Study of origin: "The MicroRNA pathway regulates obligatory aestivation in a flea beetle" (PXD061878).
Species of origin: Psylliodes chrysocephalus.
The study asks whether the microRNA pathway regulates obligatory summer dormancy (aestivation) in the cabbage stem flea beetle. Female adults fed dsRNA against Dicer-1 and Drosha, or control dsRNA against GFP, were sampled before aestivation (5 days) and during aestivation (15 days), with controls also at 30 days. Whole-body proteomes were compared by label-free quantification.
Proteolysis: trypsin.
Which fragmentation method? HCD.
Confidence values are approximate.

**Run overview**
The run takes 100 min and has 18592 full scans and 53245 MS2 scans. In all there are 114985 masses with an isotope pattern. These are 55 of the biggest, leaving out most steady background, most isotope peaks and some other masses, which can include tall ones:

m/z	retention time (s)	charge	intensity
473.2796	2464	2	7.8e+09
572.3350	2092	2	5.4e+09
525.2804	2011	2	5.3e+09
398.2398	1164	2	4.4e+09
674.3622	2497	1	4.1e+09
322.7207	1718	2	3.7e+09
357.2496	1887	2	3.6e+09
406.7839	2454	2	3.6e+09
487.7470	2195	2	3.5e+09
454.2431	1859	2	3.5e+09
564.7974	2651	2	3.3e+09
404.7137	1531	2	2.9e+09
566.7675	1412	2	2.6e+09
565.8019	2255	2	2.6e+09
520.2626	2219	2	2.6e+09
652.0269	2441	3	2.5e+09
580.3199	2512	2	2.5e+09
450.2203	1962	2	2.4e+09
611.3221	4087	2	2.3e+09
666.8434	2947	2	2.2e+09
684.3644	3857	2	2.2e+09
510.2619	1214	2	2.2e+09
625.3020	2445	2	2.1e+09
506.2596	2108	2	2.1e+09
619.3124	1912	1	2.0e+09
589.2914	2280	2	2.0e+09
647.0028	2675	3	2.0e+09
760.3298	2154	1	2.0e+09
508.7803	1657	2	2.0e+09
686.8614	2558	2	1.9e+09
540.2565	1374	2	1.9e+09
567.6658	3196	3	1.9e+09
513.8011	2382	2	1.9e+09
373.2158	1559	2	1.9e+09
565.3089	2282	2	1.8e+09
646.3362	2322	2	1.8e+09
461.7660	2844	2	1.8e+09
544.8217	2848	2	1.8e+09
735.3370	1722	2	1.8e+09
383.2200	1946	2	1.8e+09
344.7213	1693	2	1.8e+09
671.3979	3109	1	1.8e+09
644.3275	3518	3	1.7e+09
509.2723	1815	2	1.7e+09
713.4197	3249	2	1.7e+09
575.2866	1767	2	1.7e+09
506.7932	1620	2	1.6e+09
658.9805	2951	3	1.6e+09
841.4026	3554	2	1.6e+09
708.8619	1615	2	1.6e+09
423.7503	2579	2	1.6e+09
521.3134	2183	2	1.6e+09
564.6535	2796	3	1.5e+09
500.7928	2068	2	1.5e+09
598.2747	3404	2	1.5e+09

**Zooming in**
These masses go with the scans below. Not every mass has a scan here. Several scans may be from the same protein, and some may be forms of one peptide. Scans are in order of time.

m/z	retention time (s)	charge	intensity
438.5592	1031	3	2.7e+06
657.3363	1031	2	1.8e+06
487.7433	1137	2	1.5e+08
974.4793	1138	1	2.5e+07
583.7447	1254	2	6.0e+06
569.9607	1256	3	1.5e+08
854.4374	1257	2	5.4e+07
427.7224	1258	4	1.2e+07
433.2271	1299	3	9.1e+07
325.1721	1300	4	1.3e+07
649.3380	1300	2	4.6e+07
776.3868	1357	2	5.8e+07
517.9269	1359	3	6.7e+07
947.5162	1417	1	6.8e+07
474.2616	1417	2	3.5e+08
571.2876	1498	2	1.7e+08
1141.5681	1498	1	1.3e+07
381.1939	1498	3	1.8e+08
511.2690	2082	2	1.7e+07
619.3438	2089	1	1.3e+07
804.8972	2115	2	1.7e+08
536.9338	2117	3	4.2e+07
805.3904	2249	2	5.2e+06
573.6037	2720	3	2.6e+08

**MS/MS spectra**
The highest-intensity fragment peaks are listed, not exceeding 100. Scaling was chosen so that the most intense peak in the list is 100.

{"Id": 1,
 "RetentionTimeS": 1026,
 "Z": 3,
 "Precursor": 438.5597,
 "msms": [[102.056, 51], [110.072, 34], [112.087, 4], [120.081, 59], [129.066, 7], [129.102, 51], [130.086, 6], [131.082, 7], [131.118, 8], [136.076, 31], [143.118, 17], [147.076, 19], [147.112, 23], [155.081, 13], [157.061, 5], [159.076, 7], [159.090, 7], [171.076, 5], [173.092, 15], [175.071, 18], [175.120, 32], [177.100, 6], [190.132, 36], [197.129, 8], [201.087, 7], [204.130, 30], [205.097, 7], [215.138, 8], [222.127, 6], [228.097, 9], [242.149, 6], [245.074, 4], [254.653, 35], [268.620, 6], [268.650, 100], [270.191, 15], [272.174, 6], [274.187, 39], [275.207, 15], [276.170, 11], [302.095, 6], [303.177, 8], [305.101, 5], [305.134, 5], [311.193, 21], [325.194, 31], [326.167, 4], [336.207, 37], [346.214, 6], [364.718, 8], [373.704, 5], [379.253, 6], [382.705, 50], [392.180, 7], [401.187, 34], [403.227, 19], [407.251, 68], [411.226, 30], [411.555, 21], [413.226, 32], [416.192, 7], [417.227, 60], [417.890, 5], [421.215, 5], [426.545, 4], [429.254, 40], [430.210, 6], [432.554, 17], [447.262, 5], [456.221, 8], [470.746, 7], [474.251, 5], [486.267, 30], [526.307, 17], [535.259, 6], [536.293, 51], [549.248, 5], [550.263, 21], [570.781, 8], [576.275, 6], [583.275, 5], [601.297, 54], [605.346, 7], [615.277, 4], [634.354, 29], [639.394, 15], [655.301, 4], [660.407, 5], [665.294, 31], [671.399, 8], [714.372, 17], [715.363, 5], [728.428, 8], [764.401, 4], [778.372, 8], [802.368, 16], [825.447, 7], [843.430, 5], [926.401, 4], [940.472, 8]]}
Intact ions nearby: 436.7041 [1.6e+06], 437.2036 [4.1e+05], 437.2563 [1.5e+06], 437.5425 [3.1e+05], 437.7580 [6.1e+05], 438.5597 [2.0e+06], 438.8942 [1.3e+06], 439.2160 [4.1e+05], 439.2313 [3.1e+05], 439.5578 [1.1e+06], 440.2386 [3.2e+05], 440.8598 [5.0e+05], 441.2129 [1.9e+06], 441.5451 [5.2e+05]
Peak labels: 175.120 [y1]; 274.187 [y2]; 403.227 [y3]; 550.263 [y4]; 665.294 [y5]; 778.372 [y6]; 270.191 [b2]; 407.251 [b3]; 204.130 [b3++]; 536.293 [b4]; 268.650 [b4++]; 325.194 [b5++]; 764.401 [b6]; 382.705 [b6++]; 456.221 [b7++]; 486.267 [y4-CH4SO]; 714.372 [y6-CH4SO]; 373.704 [b6-H2O++]; 379.253 [a3]; 417.227 [prec-CH4SO+++]; 432.554 [prec-H2O+++]; 102.056 [imm(E)]; 110.072 [imm(H)]; 112.087 [imm(R-NH3)]
Putative peptide: RLHELDM(ox)EVR (0.99)

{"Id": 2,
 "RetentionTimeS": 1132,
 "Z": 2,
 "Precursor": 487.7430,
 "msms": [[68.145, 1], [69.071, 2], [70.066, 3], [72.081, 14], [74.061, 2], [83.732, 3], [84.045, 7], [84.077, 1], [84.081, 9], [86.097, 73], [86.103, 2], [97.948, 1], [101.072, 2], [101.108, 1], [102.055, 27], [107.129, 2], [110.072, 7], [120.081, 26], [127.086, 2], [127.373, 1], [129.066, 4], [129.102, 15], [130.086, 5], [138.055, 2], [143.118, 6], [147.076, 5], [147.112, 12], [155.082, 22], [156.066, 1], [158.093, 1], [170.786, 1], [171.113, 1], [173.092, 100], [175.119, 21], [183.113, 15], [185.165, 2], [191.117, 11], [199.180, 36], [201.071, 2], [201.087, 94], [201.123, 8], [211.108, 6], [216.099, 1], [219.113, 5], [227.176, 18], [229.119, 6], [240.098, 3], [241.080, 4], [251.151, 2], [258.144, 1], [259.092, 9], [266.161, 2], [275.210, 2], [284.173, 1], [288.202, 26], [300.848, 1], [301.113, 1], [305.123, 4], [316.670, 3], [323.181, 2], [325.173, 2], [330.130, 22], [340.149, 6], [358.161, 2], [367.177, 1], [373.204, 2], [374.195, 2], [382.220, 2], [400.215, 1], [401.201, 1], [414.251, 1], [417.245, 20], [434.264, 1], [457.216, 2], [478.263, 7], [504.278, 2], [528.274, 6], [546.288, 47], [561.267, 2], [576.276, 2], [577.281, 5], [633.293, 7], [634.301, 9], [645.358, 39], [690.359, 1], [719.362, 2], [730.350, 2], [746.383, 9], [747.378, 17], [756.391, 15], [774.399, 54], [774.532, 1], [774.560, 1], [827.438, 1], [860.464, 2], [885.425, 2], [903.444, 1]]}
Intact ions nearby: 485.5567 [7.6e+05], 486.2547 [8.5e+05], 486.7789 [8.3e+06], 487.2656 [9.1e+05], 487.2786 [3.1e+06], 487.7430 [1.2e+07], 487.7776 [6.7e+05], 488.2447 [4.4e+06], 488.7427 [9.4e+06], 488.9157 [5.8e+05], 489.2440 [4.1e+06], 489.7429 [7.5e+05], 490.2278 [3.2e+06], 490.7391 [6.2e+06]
Peak labels: 175.119 [y1]; 288.202 [y2]; 417.245 [y3]; 546.288 [y4]; 645.358 [y5]; 323.181 [y5++]; 774.399 [y6]; 903.444 [y7]; 201.087 [b2]; 330.130 [b3]; 158.093 [y1-NH3]; 400.215 [y3-NH3]; 528.274 [y4-H2O]; 756.391 [y6-H2O]; 885.425 [y7-H2O]; 173.092 [a2]; 201.123 [internal-EV-CO]; 211.108 [internal-EV-H2O]; 229.119 [internal-EV]; 241.080 [internal-EE-H2O]; 259.092 [internal-EE]; 340.149 [internal-EEV-H2O]; 358.161 [internal-EEV]; 72.081 [imm(V)]; 84.045 [imm(E-H2O)]; 86.097 [imm(L/I)]; 102.055 [imm(E)]
Putative peptide: AEEVEELR (0.99)

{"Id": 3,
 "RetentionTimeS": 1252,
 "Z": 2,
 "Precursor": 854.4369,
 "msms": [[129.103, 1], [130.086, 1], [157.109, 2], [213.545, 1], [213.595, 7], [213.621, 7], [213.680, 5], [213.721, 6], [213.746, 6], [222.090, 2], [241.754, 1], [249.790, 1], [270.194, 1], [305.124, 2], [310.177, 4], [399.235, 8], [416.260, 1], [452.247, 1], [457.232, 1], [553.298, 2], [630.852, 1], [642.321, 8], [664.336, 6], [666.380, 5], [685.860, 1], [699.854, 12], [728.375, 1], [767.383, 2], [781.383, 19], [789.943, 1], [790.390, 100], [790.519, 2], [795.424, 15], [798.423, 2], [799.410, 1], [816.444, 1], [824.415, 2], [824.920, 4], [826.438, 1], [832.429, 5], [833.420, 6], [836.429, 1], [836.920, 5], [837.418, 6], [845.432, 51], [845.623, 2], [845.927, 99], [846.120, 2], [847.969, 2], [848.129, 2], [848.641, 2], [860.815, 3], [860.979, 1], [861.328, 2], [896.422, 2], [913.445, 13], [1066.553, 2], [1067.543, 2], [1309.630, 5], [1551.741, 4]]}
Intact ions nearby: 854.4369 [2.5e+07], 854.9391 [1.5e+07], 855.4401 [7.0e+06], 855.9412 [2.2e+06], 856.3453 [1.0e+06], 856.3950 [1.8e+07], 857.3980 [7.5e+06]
Peak labels: 310.177 [y2]; 452.247 [y4]; 553.298 [y5]; 666.380 [y6]; 795.424 [y7]; 1066.553 [y9]; 1309.630 [y11]; 270.194 [b2]; 399.235 [b3]; 642.321 [b5]; 798.423 [b6]; 913.445 [b7]; 457.232 [b7++]; 664.336 [b11++]; 699.854 [b12++]; 781.383 [b13++]; 129.103 [y1-H2O]; 130.086 [y1-NH3]; 767.383 [y13-H2O++]; 896.422 [b7-NH3]; 845.432 [prec-H2O++]; 845.927 [prec-NH3++]
Putative peptide: RLENERDELTAAYK (0.99)

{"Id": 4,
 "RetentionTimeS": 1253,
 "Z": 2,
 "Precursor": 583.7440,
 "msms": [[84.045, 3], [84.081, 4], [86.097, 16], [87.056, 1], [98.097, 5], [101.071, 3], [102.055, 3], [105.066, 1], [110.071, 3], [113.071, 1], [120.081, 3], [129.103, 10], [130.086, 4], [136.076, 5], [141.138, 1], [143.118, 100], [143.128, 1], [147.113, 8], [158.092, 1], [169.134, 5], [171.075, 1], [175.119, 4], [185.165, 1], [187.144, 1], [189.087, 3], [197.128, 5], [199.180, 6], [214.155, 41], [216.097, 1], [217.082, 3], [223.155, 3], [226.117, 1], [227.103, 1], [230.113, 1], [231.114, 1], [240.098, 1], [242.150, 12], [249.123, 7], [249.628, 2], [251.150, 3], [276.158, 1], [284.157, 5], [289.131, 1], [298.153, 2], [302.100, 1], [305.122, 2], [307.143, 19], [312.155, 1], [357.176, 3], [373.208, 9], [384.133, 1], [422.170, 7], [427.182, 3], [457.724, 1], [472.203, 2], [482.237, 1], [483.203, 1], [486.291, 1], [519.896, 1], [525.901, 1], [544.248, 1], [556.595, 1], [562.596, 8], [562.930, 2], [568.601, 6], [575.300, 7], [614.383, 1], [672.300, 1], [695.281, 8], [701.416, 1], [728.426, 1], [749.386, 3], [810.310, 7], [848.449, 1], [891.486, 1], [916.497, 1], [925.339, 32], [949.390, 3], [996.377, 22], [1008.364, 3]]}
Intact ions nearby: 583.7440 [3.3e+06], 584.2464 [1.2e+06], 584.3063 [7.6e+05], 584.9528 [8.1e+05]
Peak labels: 147.113 [y1]; 307.143 [y2]; 422.170 [y3]; 695.281 [y5]; 810.310 [y6]; 925.339 [y7]; 996.377 [y8]; 242.150 [b2]; 357.176 [b3]; 472.203 [b4]; 129.103 [y1-H2O]; 130.086 [y1-NH3]; 289.131 [y2-H2O]; 143.118 [a1]; 214.155 [a2]; 302.100 [internal-ADD]; 84.081 [imm(K-NH3)]; 86.097 [imm(L/I)]
Putative peptide: (cam)-LADDLC(cam)DC(cam)K (0.85)

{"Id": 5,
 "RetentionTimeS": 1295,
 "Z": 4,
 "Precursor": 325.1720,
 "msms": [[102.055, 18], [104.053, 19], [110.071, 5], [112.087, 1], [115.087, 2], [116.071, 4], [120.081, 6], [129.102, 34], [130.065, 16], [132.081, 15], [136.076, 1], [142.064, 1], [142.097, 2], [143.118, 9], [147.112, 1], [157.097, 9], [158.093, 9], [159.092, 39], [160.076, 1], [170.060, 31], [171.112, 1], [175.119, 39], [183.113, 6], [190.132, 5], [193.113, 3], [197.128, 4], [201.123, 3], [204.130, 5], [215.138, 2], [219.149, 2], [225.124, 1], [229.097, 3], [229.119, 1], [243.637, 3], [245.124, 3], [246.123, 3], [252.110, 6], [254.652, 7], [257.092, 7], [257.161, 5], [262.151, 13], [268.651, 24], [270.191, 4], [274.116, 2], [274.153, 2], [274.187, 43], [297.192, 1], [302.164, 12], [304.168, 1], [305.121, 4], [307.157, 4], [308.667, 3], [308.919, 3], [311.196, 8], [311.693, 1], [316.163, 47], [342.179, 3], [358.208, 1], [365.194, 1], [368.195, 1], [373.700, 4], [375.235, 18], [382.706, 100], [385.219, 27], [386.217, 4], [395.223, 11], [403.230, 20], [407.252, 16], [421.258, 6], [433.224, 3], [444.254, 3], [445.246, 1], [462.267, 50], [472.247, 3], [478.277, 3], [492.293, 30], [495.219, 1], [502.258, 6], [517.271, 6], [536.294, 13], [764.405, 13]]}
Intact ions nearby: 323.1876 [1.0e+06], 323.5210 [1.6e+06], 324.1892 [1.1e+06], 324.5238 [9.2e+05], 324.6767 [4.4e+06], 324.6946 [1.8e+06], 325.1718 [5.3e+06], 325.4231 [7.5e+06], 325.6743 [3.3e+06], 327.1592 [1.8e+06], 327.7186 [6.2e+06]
Against scan 1, the neutral mass is about 16.00 Da lighter. Shared peaks include scan 1's b3++, b4, b4++, b6, b6++, y1, y2 and y3.
Peak labels: 175.119 [y1]; 274.187 [y2]; 403.230 [y3]; 270.191 [b2]; 407.252 [b3]; 204.130 [b3++]; 536.294 [b4]; 268.651 [b4++]; 764.405 [b6]; 382.706 [b6++]; 158.093 [y1-NH3]; 257.161 [y2-NH3]; 385.219 [y3-H2O]; 193.113 [y3-H2O++]; 373.700 [b6-H2O++]; 433.224 [prec+++]; 201.123 [internal-LD-CO]; 229.119 [internal-LD]; 495.219 [internal-HELD]; 102.055 [imm(E)]; 104.053 [imm(M)]; 110.071 [imm(H)]; 112.087 [imm(R-NH3)]
Putative peptide: RLHELDMEVR (0.99)

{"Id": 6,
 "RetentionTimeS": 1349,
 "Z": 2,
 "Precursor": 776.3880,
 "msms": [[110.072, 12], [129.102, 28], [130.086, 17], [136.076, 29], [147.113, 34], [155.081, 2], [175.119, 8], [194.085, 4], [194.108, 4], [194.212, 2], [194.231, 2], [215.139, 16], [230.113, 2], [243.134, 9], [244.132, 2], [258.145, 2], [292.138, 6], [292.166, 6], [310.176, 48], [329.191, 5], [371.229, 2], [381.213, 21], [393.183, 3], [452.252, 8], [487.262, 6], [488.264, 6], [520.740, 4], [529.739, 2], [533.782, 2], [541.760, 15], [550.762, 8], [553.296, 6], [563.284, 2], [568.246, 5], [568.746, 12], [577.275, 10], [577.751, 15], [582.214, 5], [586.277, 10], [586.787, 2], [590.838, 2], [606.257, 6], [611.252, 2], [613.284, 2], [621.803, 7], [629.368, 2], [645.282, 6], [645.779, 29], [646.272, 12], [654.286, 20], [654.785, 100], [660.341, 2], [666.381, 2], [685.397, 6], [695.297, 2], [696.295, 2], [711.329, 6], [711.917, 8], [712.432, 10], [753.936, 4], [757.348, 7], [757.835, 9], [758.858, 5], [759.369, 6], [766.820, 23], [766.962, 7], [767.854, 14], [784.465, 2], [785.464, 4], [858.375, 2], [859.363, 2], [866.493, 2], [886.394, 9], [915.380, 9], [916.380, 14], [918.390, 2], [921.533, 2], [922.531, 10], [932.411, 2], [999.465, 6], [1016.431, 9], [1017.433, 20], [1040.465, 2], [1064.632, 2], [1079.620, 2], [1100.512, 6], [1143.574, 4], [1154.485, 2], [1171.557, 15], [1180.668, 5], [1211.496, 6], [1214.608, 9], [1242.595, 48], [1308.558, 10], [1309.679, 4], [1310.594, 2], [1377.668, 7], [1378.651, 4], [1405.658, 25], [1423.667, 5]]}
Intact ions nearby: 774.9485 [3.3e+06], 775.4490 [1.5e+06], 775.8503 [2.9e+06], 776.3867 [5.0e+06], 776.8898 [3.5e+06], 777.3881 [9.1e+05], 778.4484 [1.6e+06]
Relative to scan 3, this peptide measures about 156.10 Da lighter. The peaks in common include that scan's y2, y4, y5 and y6. Shifted by that mass, divided by the ion's charge: scan 3's b3 to 243.134 (b2 here), b7 to 757.348 (b6 here), b11++ to 586.277 (b10++ here), b12++ to 621.803 (b11++ here).
Peak labels: 147.113 [y1]; 310.176 [y2]; 381.213 [y3]; 452.252 [y4]; 553.296 [y5]; 666.381 [y6]; 533.782 [y9++]; 243.134 [b2]; 757.348 [b6]; 886.394 [b7]; 999.465 [b8]; 1100.512 [b9]; 550.762 [b9++]; 1171.557 [b10]; 586.277 [b10++]; 1242.595 [b11]; 621.803 [b11++]; 1405.658 [b12]; 129.102 [y1-H2O]; 130.086 [y1-NH3]; 292.166 [y2-H2O]; 711.329 [y12-NH3++]; 541.760 [b9-H2O++]; 577.275 [b10-H2O++]; 613.284 [b11-NH3++]; 215.139 [a2]; 1214.608 [a11]; 1377.668 [a12]; 136.076 [imm(Y)]
Putative peptide: LENERDELTAAYK (0.99)
Probably mixed in: KLETGVHVVVGTPGR [z=2] - 175.119 [y1]; 329.191 [y3]; 371.229 [b3]; 487.262 [y5]; 685.397 [y7]; 784.465 [y8]

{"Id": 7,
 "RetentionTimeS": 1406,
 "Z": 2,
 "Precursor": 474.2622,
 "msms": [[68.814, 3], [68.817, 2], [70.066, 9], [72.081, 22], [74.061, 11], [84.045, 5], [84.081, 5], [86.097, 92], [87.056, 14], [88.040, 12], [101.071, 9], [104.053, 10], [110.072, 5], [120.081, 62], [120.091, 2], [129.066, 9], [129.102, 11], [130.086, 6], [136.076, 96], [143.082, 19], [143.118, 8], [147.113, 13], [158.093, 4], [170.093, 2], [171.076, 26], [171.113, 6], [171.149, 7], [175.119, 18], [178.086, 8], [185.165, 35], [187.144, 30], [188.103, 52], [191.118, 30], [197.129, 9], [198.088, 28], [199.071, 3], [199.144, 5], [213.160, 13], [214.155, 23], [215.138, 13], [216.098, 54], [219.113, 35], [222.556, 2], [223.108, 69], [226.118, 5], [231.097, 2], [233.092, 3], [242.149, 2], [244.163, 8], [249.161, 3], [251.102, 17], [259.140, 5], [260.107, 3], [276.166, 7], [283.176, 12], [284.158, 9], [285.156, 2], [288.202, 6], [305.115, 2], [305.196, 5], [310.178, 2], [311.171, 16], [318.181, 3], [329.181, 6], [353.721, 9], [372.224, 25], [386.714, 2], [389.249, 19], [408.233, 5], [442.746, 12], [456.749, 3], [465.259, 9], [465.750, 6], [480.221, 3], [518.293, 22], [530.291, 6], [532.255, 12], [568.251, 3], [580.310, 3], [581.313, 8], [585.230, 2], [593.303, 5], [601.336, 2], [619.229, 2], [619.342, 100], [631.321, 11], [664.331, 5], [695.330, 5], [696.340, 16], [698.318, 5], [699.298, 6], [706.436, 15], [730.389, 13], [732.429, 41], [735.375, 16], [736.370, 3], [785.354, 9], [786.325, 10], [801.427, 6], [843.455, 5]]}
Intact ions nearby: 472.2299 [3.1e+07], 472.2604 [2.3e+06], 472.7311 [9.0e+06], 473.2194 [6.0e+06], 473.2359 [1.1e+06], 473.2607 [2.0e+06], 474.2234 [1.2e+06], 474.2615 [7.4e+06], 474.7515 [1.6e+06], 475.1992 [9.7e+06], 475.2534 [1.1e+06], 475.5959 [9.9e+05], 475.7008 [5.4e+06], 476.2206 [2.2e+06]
Peak labels: 175.119 [y1]; 276.166 [y2]; 389.249 [y3]; 518.293 [y4]; 619.342 [y5]; 310.178 [y5++]; 732.429 [y6]; 216.098 [b2]; 329.181 [b3]; 158.093 [y1-NH3]; 259.140 [y2-NH3]; 372.224 [y3-NH3]; 601.336 [y5-H2O]; 408.233 [y7-H2O++]; 198.088 [b2-H2O]; 199.071 [b2-NH3]; 311.171 [b3-H2O]; 87.056 [a1]; 188.103 [a2]; 465.259 [prec-H2O++]; 465.750 [prec-NH3++]; 74.061 [imm(T)]; 84.045 [imm(E-H2O)]; 86.097 [imm(L/I)]
Putative peptide: NTITELTR (0.99)

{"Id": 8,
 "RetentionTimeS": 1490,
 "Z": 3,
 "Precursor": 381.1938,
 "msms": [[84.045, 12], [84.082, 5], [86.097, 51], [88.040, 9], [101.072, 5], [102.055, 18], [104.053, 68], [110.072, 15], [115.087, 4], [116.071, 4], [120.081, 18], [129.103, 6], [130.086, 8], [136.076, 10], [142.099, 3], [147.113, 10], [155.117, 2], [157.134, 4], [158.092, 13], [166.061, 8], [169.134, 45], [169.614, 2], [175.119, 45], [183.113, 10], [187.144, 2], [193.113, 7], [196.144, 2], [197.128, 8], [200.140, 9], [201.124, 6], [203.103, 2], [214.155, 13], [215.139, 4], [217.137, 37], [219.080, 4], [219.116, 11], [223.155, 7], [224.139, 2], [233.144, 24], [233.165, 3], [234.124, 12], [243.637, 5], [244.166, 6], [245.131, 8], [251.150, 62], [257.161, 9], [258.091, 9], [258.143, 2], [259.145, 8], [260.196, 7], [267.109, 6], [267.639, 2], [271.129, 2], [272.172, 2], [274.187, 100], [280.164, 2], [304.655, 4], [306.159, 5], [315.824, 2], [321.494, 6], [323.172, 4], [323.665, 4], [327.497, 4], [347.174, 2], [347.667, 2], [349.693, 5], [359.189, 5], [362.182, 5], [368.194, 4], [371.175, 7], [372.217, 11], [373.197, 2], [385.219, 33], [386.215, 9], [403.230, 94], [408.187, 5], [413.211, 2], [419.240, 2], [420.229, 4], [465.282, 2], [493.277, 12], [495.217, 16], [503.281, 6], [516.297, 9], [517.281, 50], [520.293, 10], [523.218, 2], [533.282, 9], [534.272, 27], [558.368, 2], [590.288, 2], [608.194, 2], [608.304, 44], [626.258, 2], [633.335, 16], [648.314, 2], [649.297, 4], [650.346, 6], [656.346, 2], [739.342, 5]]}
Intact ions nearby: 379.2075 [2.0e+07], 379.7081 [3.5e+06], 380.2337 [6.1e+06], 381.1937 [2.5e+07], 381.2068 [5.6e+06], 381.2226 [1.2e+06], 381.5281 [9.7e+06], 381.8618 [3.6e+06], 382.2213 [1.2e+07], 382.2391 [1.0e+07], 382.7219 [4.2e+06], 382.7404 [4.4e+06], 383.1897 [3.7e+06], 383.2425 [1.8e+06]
Relative to scan 5, this peptide measures about 156.10 Da lighter. Recurring here: that scan's y1, y2 and y3. Moved by the same mass, divided by the ion's charge: scan 5's b3 to 251.150 (b2 here), b6 to 608.304 (b5 here), b6++ to 304.655 (b5++ here).
Peak labels: 175.119 [y1]; 274.187 [y2]; 403.230 [y3]; 534.272 [y4]; 267.639 [y4++]; 649.297 [y5]; 251.150 [b2]; 493.277 [b4]; 608.304 [b5]; 304.655 [b5++]; 739.342 [b6]; 158.092 [y1-NH3]; 257.161 [y2-NH3]; 385.219 [y3-H2O]; 193.113 [y3-H2O++]; 362.182 [b3-H2O]; 590.288 [b5-H2O]; 223.155 [a2]; 465.282 [a4]; 267.109 [internal-HE]; 495.217 [internal-HELD]; 84.045 [imm(E-H2O)]; 86.097 [imm(L/I)]; 88.040 [imm(D)]; 102.055 [imm(E)]; 104.053 [imm(M)]; 110.072 [imm(H)]
Putative peptide: LHELDMEVR (0.99)

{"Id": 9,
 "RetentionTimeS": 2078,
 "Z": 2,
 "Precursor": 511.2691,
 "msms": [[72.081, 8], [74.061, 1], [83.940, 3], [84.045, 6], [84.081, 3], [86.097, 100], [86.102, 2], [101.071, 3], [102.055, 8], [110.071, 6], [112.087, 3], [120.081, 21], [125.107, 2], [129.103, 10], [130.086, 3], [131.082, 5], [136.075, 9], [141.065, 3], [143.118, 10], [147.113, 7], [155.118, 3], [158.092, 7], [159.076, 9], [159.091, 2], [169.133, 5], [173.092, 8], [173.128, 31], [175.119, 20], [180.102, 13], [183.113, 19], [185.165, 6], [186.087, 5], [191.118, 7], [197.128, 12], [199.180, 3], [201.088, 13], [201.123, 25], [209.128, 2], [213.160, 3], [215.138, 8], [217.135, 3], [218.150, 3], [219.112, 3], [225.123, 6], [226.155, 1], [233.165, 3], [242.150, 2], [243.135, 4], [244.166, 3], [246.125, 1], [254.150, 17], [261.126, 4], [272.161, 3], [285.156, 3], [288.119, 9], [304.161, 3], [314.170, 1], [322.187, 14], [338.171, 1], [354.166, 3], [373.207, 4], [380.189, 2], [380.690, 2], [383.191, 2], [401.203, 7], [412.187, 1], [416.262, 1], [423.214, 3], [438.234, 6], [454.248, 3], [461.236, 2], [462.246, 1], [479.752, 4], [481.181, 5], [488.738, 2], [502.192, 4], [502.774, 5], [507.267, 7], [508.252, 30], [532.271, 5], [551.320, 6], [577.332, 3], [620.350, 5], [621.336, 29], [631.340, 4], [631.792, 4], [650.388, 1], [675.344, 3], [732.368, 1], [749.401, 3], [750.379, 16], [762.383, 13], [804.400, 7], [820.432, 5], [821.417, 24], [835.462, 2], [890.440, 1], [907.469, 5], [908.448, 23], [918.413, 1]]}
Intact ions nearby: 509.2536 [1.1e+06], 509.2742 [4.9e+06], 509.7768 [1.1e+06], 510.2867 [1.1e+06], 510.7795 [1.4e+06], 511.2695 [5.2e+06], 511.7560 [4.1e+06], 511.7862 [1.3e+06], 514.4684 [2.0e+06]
Peak labels: 175.119 [y1]; 322.187 [y2]; 508.252 [y4]; 621.336 [y5]; 750.379 [y6]; 821.417 [y7]; 908.448 [y8]; 201.123 [b2]; 272.161 [b3]; 401.203 [b4]; 158.092 [y1-NH3]; 732.368 [y6-H2O]; 890.440 [y8-H2O]; 183.113 [b2-H2O]; 254.150 [b3-H2O]; 383.191 [b4-H2O]; 173.128 [a2]; 244.166 [a3]; 373.207 [a4]; 131.082 [internal-SA-CO]; 141.065 [internal-SA-H2O]; 159.076 [internal-SA]; 173.092 [internal-AE-CO]; 201.088 [internal-AE]; 215.138 [internal-EL-CO]; 225.123 [internal-EL-H2O]; 243.135 [internal-EL]; 288.119 [internal-SAE]; 314.170 [internal-AEL]; 84.045 [imm(E-H2O)]; 86.097 [imm(L/I)]; 102.055 [imm(E)]; 112.087 [imm(R-NH3)]; 120.081 [imm(F)]
Putative peptide: LSAELGQ(deam)FR (0.98)

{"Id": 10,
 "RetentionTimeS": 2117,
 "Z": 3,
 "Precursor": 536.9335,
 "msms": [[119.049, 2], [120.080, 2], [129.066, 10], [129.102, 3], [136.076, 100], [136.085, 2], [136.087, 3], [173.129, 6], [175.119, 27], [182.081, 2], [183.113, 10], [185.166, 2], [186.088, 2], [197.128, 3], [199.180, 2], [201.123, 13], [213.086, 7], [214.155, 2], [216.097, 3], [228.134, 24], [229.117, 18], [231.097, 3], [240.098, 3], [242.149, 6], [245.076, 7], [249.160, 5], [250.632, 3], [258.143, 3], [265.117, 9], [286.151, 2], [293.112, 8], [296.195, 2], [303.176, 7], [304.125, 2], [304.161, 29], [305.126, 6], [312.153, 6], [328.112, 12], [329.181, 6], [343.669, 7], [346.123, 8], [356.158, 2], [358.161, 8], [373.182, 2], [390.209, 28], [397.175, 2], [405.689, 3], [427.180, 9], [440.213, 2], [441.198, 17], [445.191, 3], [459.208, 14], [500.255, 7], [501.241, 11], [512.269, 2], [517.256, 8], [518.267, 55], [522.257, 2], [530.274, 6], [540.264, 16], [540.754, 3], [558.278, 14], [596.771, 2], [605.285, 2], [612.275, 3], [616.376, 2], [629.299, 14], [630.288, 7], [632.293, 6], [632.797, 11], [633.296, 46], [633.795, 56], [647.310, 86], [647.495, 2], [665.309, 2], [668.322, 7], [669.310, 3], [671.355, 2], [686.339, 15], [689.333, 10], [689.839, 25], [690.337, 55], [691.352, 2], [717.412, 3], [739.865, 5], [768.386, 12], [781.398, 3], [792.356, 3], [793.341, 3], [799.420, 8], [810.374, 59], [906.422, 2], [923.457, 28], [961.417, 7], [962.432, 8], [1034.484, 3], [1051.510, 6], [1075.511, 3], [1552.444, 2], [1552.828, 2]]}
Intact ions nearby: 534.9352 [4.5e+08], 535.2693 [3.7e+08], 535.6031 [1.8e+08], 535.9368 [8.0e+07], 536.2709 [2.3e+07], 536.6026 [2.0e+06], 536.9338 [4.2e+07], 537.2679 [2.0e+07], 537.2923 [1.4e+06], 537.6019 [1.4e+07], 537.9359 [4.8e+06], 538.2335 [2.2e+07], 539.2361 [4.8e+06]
Peak labels: 175.119 [y1]; 303.176 [y2]; 390.209 [y3]; 518.267 [y4]; 647.310 [y5]; 810.374 [y6]; 405.689 [y6++]; 923.457 [y7]; 1051.510 [y8]; 229.117 [b2]; 358.161 [b3]; 459.208 [b4]; 558.278 [b5]; 686.339 [b6]; 799.420 [b7]; 286.151 [y2-NH3]; 373.182 [y3-NH3]; 500.255 [y4-H2O]; 501.241 [y4-NH3]; 250.632 [y4-H2O++]; 629.299 [y5-H2O]; 630.288 [y5-NH3]; 792.356 [y6-H2O]; 793.341 [y6-NH3]; 397.175 [y6-NH3++]; 906.422 [y7-NH3]; 1034.484 [y8-NH3]; 517.256 [y8-H2O++]; 441.198 [b4-H2O]; 540.264 [b5-H2O]; 668.322 [b6-H2O]; 669.310 [b6-NH3]; 201.123 [a2]; 213.086 [internal-ET-H2O]; 214.155 [internal-QL-CO]; 216.097 [internal-QS]; 228.134 [internal-VQ]; 231.097 [internal-ET]; 242.149 [internal-QL]; 245.076 [internal-DE]; 265.117 [internal-YE-CO]; 293.112 [internal-YE]; 328.112 [internal-DET-H2O]; 329.181 [internal-TVQ]; 346.123 [internal-DET]; 445.191 [internal-DETV]; 136.076 [imm(Y)]
Putative peptide: LDETVQLYEQSQR (0.99)

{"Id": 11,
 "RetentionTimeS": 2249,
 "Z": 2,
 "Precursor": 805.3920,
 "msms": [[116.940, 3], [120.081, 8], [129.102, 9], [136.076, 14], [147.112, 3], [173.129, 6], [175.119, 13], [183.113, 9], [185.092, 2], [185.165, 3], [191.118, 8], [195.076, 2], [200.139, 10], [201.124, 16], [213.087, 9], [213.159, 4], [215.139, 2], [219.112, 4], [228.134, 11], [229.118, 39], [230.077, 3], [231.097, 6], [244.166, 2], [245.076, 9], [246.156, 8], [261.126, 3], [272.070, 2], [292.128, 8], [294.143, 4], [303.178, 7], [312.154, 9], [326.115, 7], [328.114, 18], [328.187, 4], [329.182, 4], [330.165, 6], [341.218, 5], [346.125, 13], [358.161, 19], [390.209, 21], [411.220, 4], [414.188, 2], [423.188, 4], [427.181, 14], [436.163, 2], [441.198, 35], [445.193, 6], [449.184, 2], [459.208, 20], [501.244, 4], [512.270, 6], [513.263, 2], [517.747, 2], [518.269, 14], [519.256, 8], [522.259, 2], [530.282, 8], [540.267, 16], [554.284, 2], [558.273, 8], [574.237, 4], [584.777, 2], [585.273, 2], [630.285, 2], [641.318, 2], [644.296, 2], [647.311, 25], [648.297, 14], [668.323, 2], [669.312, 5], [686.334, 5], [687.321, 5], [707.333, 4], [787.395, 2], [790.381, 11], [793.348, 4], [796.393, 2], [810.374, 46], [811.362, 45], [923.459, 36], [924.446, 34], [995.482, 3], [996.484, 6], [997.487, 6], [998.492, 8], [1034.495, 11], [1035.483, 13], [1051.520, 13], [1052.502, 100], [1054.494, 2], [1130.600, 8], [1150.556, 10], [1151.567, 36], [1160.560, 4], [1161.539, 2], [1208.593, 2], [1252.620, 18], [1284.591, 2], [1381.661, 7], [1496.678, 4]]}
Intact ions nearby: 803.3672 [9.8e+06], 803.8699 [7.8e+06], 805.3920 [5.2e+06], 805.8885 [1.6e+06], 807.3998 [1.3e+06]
Compared with scan 10, the neutral mass is about 0.99 Da heavier. Recurring here: scan 10's b5, y1, y2, y3, y4, y5, y6 and y7. Shifted by that mass: scan 10's b6 to 687.321, y8 to 1052.502.
Peak labels: 175.119 [y1]; 303.178 [y2]; 390.209 [y3]; 518.269 [y4]; 647.311 [y5]; 810.374 [y6]; 923.459 [y7]; 1052.502 [y8]; 1151.567 [y9]; 1252.620 [y10]; 1381.661 [y11]; 1496.678 [y12]; 229.118 [b2]; 358.161 [b3]; 459.208 [b4]; 558.273 [b5]; 687.321 [b6]; 501.244 [y4-NH3]; 630.285 [y5-NH3]; 793.348 [y6-NH3]; 1034.495 [y8-H2O]; 1035.483 [y8-NH3]; 517.747 [y8-H2O++]; 441.198 [b4-H2O]; 540.267 [b5-H2O]; 669.312 [b6-H2O]; 201.124 [a2]; 330.165 [a3]; 530.282 [a5]; 213.087 [internal-ET-H2O]; 231.097 [internal-ET]; 245.076 [internal-DE]; 328.114 [internal-DET-H2O]; 346.125 [internal-DET]; 445.193 [internal-DETV]; 136.076 [imm(Y)]
Putative peptide: LDETVQ(deam)LYEQSQR (0.70); alternatively LDETVQLYEQ(deam)SQR (0.20)
The site of the modification is ambiguous.

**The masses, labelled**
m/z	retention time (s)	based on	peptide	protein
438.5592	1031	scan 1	RLHELDM(ox)EVR	Paramyosin (A0A9P0GES1)
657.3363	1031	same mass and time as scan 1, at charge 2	RLHELDM(ox)EVR	Paramyosin (A0A9P0GES1)
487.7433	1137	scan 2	AEEVEELR	Paramyosin (A0A9P0GES1)
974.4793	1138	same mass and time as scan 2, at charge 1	AEEVEELR	Paramyosin (A0A9P0GES1)
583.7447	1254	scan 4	(cam)-LADDLC(cam)DC(cam)K	Paramyosin (A0A9P0GES1)
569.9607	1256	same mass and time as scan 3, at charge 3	RLENERDELTAAYK	Paramyosin (A0A9P0GES1)
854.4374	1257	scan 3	RLENERDELTAAYK	Paramyosin (A0A9P0GES1)
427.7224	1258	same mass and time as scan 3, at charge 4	RLENERDELTAAYK	Paramyosin (A0A9P0GES1)
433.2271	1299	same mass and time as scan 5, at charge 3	RLHELDMEVR	Paramyosin (A0A9P0GES1)
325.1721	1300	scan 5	RLHELDMEVR	Paramyosin (A0A9P0GES1)
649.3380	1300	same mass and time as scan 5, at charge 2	RLHELDMEVR	Paramyosin (A0A9P0GES1)
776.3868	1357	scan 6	LENERDELTAAYK	Paramyosin (A0A9P0GES1)
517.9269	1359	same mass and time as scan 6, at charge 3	LENERDELTAAYK	Paramyosin (A0A9P0GES1)
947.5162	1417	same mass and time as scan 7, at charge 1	NTITELTR	Paramyosin (A0A9P0GES1)
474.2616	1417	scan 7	NTITELTR	Paramyosin (A0A9P0GES1)
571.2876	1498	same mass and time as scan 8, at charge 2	LHELDMEVR	Paramyosin (A0A9P0GES1)
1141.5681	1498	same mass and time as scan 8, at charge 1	LHELDMEVR	Paramyosin (A0A9P0GES1)
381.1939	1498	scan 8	LHELDMEVR	Paramyosin (A0A9P0GES1)
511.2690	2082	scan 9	LSAELGQ(deam)FR	Paramyosin (A0A9P0GES1)
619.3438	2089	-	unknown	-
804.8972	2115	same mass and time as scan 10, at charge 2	LDETVQLYEQSQR	Paramyosin (A0A9P0GES1)
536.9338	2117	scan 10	LDETVQLYEQSQR	Paramyosin (A0A9P0GES1)
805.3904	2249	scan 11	LDETVQ(deam)LYEQSQR (site uncertain)	Paramyosin (A0A9P0GES1)
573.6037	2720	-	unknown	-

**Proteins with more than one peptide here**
- Scans 1, 2, 3, 4, 5, 6, 7, 8, 9, 10 and 11: 9 peptides of Paramyosin (PSYICH_LOCUS13448, A0A9P0GES1). These scans cover residues 311-318, 388-400, 433-473 and 489-497 of its 878 residues.